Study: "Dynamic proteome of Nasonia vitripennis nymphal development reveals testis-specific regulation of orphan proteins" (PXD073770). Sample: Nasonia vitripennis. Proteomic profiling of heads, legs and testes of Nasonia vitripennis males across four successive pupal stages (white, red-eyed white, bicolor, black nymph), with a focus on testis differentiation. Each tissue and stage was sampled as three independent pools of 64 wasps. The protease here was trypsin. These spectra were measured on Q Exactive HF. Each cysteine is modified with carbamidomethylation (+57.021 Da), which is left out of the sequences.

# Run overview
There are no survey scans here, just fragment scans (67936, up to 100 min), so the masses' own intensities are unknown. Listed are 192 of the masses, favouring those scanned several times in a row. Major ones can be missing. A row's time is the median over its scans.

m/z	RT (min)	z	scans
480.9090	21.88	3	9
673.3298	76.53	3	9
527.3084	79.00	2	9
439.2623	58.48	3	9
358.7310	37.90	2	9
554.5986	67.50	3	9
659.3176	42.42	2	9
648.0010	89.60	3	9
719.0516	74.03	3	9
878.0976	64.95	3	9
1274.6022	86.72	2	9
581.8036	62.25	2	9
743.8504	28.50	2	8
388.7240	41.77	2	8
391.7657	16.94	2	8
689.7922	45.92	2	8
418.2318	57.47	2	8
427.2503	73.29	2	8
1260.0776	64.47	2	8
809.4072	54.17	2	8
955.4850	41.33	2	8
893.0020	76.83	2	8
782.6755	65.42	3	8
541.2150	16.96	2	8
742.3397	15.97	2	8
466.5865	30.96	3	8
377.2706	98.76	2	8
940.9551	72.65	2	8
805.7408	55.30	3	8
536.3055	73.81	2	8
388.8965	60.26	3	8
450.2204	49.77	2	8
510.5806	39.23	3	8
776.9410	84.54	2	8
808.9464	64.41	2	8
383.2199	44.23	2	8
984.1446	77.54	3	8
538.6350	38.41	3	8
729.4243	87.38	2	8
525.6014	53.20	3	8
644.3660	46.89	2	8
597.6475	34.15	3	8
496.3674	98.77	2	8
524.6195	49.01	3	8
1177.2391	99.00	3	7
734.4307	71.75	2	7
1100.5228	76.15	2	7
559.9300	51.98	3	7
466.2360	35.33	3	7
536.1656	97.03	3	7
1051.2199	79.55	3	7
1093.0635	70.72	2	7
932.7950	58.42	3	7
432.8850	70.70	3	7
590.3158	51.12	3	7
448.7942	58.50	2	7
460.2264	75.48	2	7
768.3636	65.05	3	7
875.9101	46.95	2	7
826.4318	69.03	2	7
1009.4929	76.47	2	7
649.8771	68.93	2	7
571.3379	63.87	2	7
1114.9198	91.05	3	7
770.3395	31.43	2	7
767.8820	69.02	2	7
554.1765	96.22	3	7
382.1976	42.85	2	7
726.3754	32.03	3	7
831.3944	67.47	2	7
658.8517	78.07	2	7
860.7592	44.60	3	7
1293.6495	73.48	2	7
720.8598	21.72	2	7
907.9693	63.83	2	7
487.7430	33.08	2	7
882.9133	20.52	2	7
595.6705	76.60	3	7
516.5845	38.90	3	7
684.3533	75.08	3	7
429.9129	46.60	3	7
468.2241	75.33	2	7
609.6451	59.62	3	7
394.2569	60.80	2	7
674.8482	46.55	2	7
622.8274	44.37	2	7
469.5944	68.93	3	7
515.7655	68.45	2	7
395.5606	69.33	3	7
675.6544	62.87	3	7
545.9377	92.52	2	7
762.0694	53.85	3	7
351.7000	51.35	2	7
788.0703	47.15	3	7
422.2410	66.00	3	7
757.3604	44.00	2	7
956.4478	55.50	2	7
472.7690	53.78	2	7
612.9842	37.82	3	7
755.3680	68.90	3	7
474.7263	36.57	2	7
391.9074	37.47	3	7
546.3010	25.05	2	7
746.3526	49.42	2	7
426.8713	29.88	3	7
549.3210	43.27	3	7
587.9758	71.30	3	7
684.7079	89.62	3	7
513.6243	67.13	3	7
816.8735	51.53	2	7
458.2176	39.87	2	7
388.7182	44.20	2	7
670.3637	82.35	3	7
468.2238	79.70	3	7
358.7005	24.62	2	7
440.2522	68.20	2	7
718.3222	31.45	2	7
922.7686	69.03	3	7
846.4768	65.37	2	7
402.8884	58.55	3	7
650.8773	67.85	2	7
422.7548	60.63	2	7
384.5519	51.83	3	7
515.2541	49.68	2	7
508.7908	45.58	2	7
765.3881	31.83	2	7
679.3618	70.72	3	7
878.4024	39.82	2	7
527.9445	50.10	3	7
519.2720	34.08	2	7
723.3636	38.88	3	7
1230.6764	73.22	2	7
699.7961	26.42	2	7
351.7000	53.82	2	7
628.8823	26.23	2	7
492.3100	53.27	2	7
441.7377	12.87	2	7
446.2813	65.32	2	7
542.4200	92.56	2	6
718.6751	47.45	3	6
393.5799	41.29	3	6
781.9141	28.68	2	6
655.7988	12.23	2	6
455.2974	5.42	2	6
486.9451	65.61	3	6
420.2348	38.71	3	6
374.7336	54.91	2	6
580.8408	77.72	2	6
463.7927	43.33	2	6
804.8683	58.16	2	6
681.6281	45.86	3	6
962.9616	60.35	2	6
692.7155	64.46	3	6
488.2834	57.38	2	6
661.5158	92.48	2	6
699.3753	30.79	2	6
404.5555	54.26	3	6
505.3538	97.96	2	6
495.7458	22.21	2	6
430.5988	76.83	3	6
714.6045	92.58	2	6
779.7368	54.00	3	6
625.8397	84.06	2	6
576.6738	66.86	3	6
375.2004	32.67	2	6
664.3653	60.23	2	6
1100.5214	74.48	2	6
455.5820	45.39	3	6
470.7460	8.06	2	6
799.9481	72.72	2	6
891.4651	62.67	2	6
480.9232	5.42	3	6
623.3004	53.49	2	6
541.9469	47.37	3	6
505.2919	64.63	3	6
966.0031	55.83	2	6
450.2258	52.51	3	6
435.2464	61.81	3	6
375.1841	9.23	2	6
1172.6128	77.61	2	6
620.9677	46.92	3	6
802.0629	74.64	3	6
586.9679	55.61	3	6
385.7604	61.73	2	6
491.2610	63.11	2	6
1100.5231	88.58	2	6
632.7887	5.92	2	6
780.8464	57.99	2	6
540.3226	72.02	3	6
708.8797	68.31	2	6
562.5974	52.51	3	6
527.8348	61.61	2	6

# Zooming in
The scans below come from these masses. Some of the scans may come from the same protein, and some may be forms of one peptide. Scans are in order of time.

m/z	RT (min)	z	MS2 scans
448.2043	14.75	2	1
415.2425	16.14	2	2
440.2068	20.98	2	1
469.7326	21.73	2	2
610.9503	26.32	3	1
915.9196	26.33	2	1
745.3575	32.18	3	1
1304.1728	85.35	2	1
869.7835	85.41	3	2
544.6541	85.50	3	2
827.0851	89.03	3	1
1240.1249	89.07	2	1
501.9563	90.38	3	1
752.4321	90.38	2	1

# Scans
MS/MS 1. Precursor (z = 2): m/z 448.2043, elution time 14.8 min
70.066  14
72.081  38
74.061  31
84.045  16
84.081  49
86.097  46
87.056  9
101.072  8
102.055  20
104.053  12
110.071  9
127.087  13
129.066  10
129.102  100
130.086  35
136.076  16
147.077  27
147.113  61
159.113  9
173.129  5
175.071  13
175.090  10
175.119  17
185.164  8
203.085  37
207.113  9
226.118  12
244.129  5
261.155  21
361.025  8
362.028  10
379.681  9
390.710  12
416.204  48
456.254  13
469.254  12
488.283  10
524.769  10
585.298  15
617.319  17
Proposed sequence: M(+15.99)MENINK
Confidence in the match: 0.80
Other contenders: MM(+15.99)ENINK (confidence 0.20)
The fragments leave the site open.
Protein: Calponin (100114168, A0A7M7LIR2)
Fragment matches under the best match:
ion	m/z
y1-H2O	129.10
y1	147.11
immonium K-NH3	84.08
precursor-CH4SO^2+	416.20
immonium L/I	86.10
y1-NH3	130.09
y2	261.16
immonium E	102.06
y5	617.32
immonium E-H2O	84.05
immonium M	104.05
y4	488.28
immonium N	87.06
y2-NH3	244.13

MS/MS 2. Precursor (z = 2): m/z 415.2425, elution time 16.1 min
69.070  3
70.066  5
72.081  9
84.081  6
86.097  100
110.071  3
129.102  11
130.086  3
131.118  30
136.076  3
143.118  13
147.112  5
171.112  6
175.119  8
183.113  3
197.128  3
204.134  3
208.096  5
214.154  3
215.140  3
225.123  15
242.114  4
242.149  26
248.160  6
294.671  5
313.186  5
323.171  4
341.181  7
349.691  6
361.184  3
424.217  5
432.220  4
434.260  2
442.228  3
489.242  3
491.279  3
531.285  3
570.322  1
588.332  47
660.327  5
Proposed sequence: IQPGSVTK
Confidence in the match: 0.99
Protein: Calponin (100114168, A0A7M7LIR2)
Fragment matches:
ion	m/z
immonium L/I	86.10
y6	588.33
b2	242.15
b2-NH3	225.12
y1-H2O	129.10
immonium V	72.08
PGSV internal	341.18
immonium K-NH3	84.08
y2	248.16
y7-H2O^2+	349.69
y6^2+	294.67
y1	147.11
immonium P	70.07
PGS internal	242.11
y5	491.28
a2	214.15
PGSVT internal	442.23
y1-NH3	130.09
y4	434.26
y6-H2O	570.32

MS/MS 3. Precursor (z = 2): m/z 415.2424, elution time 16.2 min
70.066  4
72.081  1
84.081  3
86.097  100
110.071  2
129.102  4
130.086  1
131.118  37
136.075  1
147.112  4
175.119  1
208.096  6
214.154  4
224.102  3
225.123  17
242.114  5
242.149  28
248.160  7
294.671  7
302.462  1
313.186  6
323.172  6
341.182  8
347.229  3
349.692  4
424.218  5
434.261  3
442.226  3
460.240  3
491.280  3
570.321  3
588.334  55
Same precursor as scan 2 and at about the same time. Shared peaks include that scan's b2, y1, y2, y4, y5, y6 and y6^2+.
Proposed sequence: IQPGSVTK
Confidence in the match: 0.99
Protein: Calponin (100114168, A0A7M7LIR2)
Fragment matches:
ion	m/z
immonium L/I	86.10
y6	588.33
b2	242.15
b2-NH3	225.12
PGSV internal	341.18
y2	248.16
y6^2+	294.67
PGS internal	242.11
y1-H2O	129.10
y7-H2O^2+	349.69
a2	214.15
y1	147.11
immonium P	70.07
y6-H2O	570.32
y5	491.28
PGSVT internal	442.23
y4	434.26
PGS-H2O internal	224.10
y3	347.23
immonium K-NH3	84.08
immonium V	72.08
y1-NH3	130.09

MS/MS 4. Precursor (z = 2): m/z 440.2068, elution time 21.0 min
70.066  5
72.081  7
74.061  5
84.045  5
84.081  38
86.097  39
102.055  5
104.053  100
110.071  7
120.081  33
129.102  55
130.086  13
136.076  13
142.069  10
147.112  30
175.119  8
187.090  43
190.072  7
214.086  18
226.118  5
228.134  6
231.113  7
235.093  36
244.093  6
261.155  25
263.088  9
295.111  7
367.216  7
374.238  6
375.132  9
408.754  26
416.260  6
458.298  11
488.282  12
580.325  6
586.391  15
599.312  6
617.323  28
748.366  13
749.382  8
Proposed sequence: MMENINK
Confidence in the match: 0.99
Protein: Calponin (100114168, A0A7M7LIR2)
Fragment matches:
ion	m/z
immonium M	104.05
y1-H2O	129.10
immonium L/I	86.10
immonium K-NH3	84.08
a2	235.09
y1	147.11
y5	617.32
y2	261.16
y1-NH3	130.09
y6	748.37
y4	488.28
MEN internal	375.13
b2	263.09
EN internal	244.09
y3	374.24
NI internal	228.13
y5-H2O	599.31
immonium E-H2O	84.05
immonium E	102.06

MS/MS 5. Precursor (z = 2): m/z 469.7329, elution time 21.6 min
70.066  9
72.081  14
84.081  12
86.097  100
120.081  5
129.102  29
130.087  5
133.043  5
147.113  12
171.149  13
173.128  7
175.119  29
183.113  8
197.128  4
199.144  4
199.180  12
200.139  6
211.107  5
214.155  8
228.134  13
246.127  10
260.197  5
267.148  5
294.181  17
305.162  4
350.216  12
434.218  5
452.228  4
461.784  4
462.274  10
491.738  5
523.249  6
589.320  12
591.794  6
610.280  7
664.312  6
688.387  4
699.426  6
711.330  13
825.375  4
Proposed sequence: INTSGGDFK
Confidence in the match: 0.99
Protein: Calponin (100114168, A0A7M7LIR2)
Fragment matches:
ion	m/z
immonium L/I	86.10
y1-H2O	129.10
y2	294.18
b2	228.13
y7	711.33
y1	147.11
immonium K-NH3	84.08
y6	610.28
a2	200.14
y5	523.25
immonium F	120.08
y1-NH3	130.09
b2-NH3	211.11
y8	825.38

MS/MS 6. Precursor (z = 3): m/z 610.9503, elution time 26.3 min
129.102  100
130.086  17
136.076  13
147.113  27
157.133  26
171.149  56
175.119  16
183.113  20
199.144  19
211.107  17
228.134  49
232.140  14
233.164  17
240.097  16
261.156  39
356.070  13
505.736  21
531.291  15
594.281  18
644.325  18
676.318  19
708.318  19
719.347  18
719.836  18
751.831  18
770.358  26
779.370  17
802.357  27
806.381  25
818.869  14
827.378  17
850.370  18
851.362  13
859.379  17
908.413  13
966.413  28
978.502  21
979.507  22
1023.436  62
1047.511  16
Proposed sequence: INTSGGDFKM(+15.99)M(+15.99)ENINK
Confidence in the match: 0.90
Protein: Calponin (100114168, A0A7M7LIR2)
Fragment matches:
ion	m/z
y1-H2O	129.10
b2	228.13
y2	261.16
y14^2+	802.36
y1	147.11
y14-CH4SO^2+	770.36
y12-CH4SO^2+	676.32
y12^2+	708.32
y13^2+	751.83
y13-CH4SO^2+	719.84
y15-H2O^2+	850.37
y15^2+	859.38
b2-NH3	211.11
y1-NH3	130.09
y15-CH4SO^2+	827.38

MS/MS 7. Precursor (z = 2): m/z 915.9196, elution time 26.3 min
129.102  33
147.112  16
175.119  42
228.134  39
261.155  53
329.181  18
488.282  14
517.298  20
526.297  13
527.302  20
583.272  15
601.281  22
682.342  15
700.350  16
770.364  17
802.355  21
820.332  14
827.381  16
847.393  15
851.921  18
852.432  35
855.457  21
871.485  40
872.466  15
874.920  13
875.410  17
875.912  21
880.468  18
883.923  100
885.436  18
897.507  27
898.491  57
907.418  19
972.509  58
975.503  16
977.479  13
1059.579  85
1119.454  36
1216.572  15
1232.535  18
The same neutral mass as scan 6, in a different charge state and at about the same time. Shared peaks include scan 6's b2, y1, y2 and y14^2+.
Proposed sequence: INTSGGDFKM(+15.99)M(+15.99)ENINK
Confidence in the match: 0.90
Protein: Calponin (100114168, A0A7M7LIR2)
Fragment matches:
ion	m/z
precursor-CH4SO^2+	883.92
y2	261.16
b2	228.13
y1-H2O	129.10
y14^2+	802.36
b3	329.18
y1	147.11
y7-CH4SO	847.39
y4	488.28

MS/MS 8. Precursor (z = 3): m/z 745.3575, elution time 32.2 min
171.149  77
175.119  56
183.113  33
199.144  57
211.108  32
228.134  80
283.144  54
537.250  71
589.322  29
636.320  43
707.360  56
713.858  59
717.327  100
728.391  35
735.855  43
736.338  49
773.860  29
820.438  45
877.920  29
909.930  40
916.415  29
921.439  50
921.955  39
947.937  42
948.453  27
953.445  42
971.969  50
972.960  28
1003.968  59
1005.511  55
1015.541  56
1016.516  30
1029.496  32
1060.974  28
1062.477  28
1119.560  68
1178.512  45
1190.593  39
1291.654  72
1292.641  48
Relative to scan 6, the neutral mass is about 403.22 Da heavier. Recurring here: that scan's b2. Shifted by that mass, divided by the ion's charge: that scan's y12^2+ to 909.93 (y15^2+ here), y13^2+ to 953.45 (y16^2+ here), y14^2+ to 1003.97 (y17^2+ here).
Proposed sequence: INTSGGDFKM(+15.99)M(+15.99)ENINKFQK
Confidence in the match: 0.60
Protein: Calponin (100114168, A0A7M7LIR2), if the peptide is right
Fragment matches:
ion	m/z
b2	228.13
y17^2+	1003.97
y17-CH4SO^2+	971.97
y16-CH4SO^2+	921.44
y16^2+	953.45
y15^2+	909.93
b2-NH3	211.11
Further peaks fit a co-eluting peptide: VVTANGQLAVSSESK [z=2] - b2 199.14, y5 537.25, y6 636.32, y7 707.36, y8 820.44, y11 1119.56, y12 1190.59, y13 1291.65

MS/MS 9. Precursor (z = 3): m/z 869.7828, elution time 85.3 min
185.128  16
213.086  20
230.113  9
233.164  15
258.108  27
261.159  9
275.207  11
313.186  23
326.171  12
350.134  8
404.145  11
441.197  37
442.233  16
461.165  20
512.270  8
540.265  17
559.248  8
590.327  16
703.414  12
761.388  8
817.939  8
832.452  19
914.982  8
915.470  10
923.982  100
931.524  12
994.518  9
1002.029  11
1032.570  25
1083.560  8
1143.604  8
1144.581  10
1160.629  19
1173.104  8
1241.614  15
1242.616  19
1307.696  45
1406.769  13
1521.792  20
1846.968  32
Proposed sequence: AIQEYGVPDIDVFQTVELWEKK
Confidence in the match: 0.99
Protein: Calponin (100114168, A0A7M7LIR2)
Fragment matches:
ion	m/z
y15^2+	923.98
y10	1307.70
PDID internal	441.20
y15	1846.97
QE internal	258.11
y8	1032.57
b3	313.19
PD internal	213.09
y12	1521.79
y9	1160.63
y6	832.45
PDIDV internal	540.27
b4	442.23
b2	185.13
y4	590.33
y11	1406.77
PDI internal	326.17
y7	931.52
y5	703.41
y2	275.21
y17^2+	1002.03
y15-NH3^2+	915.47
QT internal	230.11
y13^2+	817.94
y18^2+	1083.56
EYG internal	350.13
y15-H2O^2+	914.98
y9-NH3	1143.60
b7	761.39

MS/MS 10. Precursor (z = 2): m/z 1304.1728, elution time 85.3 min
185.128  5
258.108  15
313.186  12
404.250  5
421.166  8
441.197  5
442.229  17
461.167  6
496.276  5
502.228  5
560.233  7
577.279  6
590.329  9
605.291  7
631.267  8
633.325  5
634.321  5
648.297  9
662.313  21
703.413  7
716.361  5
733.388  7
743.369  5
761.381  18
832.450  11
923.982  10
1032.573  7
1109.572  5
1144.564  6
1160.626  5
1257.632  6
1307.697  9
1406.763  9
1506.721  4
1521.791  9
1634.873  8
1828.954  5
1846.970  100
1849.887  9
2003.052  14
The same neutral mass as scan 9, in a different charge state and at about the same time. Shared peaks include scan 9's y6, y8, y9, y10, y11, y12, y15 and y15^2+.
Proposed sequence: AIQEYGVPDIDVFQTVELWEKK
Confidence in the match: 0.99
Protein: Calponin (100114168, A0A7M7LIR2)
Fragment matches:
ion	m/z
y15	1846.97
b6	662.31
b7	761.38
b4	442.23
QE internal	258.11
y17	2003.05
b3	313.19
y6	832.45
y15^2+	923.98
y4	590.33
y10	1307.70
y11	1406.76
y12	1521.79
y13	1634.87
a7	733.39
y8	1032.57
b5	605.29
y5	703.41
y9	1160.63
a6	634.32
y15-H2O	1828.95
b2	185.13
b7-H2O	743.37
y3	404.25
PDID internal	441.20

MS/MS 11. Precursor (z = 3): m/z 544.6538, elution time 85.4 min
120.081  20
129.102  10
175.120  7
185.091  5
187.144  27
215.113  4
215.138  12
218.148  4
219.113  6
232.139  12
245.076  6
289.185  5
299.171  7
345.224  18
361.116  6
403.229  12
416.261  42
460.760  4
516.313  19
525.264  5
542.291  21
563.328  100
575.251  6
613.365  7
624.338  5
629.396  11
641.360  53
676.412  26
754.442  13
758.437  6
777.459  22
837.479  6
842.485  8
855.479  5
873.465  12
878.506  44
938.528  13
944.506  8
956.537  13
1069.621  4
Proposed sequence: KDIGQVITTLFALGR
Confidence in the match: 0.99
Protein: Calponin (100114168, A0A7M7LIR2)
Fragment matches:
ion	m/z
y5	563.33
b6	641.36
y8	878.51
y4	416.26
y6	676.41
y7	777.46
b5	542.29
immonium F	120.08
y3	345.22
b9-H2O	938.53
b9	956.54
b7	754.44
y2	232.14
y1	175.12
IGQ internal	299.17
a6	613.37
b8-H2O	837.48
FA internal	219.11
b6-NH3	624.34
b5-NH3	525.26
b10	1069.62
y2-NH3	215.11
Further peaks fit a co-eluting peptide: TIAECLADELINAAK [z=3] - b2 215.14, y2 218.15, y3 289.19, y4 403.23, y5 516.31, b5 575.25, y6 629.40, y7 758.44, y8 873.47, y9 944.51

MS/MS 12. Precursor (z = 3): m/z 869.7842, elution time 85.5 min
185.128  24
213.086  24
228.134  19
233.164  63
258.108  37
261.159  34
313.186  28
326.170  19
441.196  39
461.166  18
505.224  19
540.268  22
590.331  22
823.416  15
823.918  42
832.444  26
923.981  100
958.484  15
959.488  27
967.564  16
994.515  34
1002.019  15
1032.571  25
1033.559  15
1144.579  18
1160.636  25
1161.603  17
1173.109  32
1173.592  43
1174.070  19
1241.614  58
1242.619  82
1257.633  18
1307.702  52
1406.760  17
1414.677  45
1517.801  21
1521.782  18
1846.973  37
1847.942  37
The same neutral mass as scan 10, at another charge and at about the same time. The peaks in common include that scan's y6, y8, y9, y10, y11, y12, y15 and y15^2+.
Proposed sequence: AIQEYGVPDIDVFQTVELWEKK
Confidence in the match: 0.99
Protein: Calponin (100114168, A0A7M7LIR2)
Fragment matches:
ion	m/z
y15^2+	923.98
y10	1307.70
PDID internal	441.20
y15	1846.97
b3	313.19
y6	832.44
y9	1160.64
y8	1032.57
b2	185.13
y4	590.33
PDIDV internal	540.27
PDI internal	326.17
y12	1521.78
y11	1406.76
y17^2+	1002.02

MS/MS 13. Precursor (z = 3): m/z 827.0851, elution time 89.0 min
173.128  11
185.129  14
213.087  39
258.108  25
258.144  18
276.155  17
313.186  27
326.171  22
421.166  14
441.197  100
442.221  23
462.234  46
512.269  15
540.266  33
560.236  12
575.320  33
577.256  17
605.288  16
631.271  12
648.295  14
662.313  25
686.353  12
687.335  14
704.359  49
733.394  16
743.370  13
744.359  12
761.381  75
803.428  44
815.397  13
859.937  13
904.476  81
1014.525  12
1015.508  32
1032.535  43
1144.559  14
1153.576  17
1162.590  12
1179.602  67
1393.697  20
Relative to scan 9, this peptide measures about 128.09 Da lighter. Recurring here: that scan's b2, b3 and b7. Shifted by that mass: scan 9's y4 to 462.23 (y3 here), y5 to 575.32 (y4 here), y6 to 704.36 (y5 here), y7 to 803.43 (y6 here), y8 to 904.48 (y7 here).
Proposed sequence: AIQEYGVPDIDVFQTVELWEK
Confidence in the match: 0.99
Protein: Calponin (100114168, A0A7M7LIR2)
Fragment matches:
ion	m/z
PDID internal	441.20
y7	904.48
b7	761.38
y9	1179.60
y5	704.36
y3	462.23
y6	803.43
y8	1032.54
PD internal	213.09
y4	575.32
PDIDV internal	540.27
y8-NH3	1015.51
b3	313.19
b6	662.31
QE internal	258.11
PDI internal	326.17
y11	1393.70
y2-H2O	258.14
y2	276.16
b5	605.29
b2	185.13
y5-NH3	687.34
b7-H2O	743.37
y14^2+	859.94
y8-H2O	1014.53
y5-H2O	686.35
b7-NH3	744.36

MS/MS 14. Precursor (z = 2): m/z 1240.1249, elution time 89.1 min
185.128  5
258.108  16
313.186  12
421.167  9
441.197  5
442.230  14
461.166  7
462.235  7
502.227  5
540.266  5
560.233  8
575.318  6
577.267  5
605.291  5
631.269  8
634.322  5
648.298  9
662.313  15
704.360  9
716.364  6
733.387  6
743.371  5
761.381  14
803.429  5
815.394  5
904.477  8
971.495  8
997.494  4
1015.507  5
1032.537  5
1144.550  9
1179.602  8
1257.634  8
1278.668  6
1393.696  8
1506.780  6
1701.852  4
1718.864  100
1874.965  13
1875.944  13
The same neutral mass as scan 13, in a different charge state and at about the same time. Recurring here: scan 13's y3, y4, y5, y6, y7, y8, y9 and y11.
Proposed sequence: AIQEYGVPDIDVFQTVELWEK
Confidence in the match: 0.99
Protein: Calponin (100114168, A0A7M7LIR2)
Fragment matches:
ion	m/z
y14	1718.86
QE internal	258.11
b6	662.31
b4	442.23
b7	761.38
y16	1874.97
b3	313.19
y5	704.36
y7	904.48
y9	1179.60
y11	1393.70
y3	462.24
a7	733.39
y10	1278.67
y4	575.32
y12	1506.78
y8	1032.54
b5	605.29
b7-H2O	743.37
PDID internal	441.20
y6	803.43
y8-NH3	1015.51
PDIDV internal	540.27
a6	634.32
b2	185.13

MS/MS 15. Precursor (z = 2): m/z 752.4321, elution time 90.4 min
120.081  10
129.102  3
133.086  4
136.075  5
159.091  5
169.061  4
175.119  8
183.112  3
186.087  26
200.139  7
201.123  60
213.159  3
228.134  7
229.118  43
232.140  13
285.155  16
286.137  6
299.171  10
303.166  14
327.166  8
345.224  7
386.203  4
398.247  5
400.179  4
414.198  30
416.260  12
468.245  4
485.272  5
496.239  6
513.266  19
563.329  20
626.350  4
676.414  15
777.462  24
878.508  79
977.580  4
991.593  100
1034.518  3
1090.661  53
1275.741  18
Compared with scan 11, this peptide measures about 128.09 Da lighter. The peaks in common include that scan's y1, y2, y3, y4, y5, y6, y7 and y8. Moved by the same mass: that scan's b5 to 414.20 (b4 here), b6 to 513.27 (b5 here), b7 to 626.35 (b6 here).
Proposed sequence: DIGQVITTLFALGR
Confidence in the match: 0.99
Protein: Calponin (100114168, A0A7M7LIR2)
Fragment matches:
ion	m/z
y9	991.59
y8	878.51
a2	201.12
y10	1090.66
b2	229.12
b4	414.20
GQ internal	186.09
y7	777.46
y5	563.33
b5	513.27
y12	1275.74
GQV internal	285.16
y6	676.41
y2	232.14
y4	416.26
immonium F	120.08
IGQ internal	299.17
y1	175.12
QV internal	228.13
QV-CO internal	200.14
y3	345.22
b3	286.14
b5-NH3	496.24
a5	485.27
a4	386.20
b6	626.35
VI internal	213.16

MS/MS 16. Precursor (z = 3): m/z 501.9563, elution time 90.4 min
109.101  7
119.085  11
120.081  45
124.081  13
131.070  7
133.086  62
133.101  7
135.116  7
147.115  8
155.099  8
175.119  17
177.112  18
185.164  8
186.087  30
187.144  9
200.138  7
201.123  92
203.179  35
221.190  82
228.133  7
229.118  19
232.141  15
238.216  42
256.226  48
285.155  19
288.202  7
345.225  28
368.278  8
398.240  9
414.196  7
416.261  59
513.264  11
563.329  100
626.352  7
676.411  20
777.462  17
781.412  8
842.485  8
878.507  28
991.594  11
The same neutral mass as scan 15, at another charge and at about the same time. The peaks in common include scan 15's y2, y3, y4, y5, y6, y7, y8 and y9.
Proposed sequence: DIGQVITTLFALGR
Confidence in the match: 0.99
Protein: Calponin (100114168, A0A7M7LIR2)
Fragment matches:
ion	m/z
y5	563.33
a2	201.12
y4	416.26
immonium F	120.08
GQ internal	186.09
y3	345.23
y8	878.51
y6	676.41
GQV internal	285.16
b2	229.12
y1	175.12
y7	777.46
y2	232.14
b5	513.26
y9	991.59
IGQV internal	398.24
QV-CO internal	200.14
QV internal	228.13
b6	626.35
b4	414.20

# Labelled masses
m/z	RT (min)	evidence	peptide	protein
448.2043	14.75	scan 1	M(+15.99)MENINK (site uncertain)	Calponin (A0A7M7LIR2)
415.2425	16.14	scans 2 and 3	IQPGSVTK	Calponin (A0A7M7LIR2)
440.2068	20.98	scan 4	MMENINK	Calponin (A0A7M7LIR2)
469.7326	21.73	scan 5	INTSGGDFK	Calponin (A0A7M7LIR2)
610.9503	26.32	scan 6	INTSGGDFKM(+15.99)M(+15.99)ENINK	Calponin (A0A7M7LIR2)
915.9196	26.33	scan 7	INTSGGDFKM(+15.99)M(+15.99)ENINK	Calponin (A0A7M7LIR2)
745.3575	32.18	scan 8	INTSGGDFKM(+15.99)M(+15.99)ENINKFQK (uncertain)	Calponin (A0A7M7LIR2), if the peptide is right
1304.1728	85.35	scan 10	AIQEYGVPDIDVFQTVELWEKK	Calponin (A0A7M7LIR2)
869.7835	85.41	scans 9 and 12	AIQEYGVPDIDVFQTVELWEKK	Calponin (A0A7M7LIR2)
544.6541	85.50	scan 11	KDIGQVITTLFALGR	Calponin (A0A7M7LIR2)
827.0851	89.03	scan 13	AIQEYGVPDIDVFQTVELWEK	Calponin (A0A7M7LIR2)
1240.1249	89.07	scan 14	AIQEYGVPDIDVFQTVELWEK	Calponin (A0A7M7LIR2)
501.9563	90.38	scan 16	DIGQVITTLFALGR	Calponin (A0A7M7LIR2)
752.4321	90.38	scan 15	DIGQVITTLFALGR	Calponin (A0A7M7LIR2)

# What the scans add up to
- Scans 1, 2, 3, 4, 5, 6, 7, 9, 10, 11, 12, 13, 14, 15 and 16: 8 peptides of Calponin (100114168, A0A7M7LIR2). These scans cover residues 56-79 and 83-118 of its 182 residues. Scan 8 may belong here too.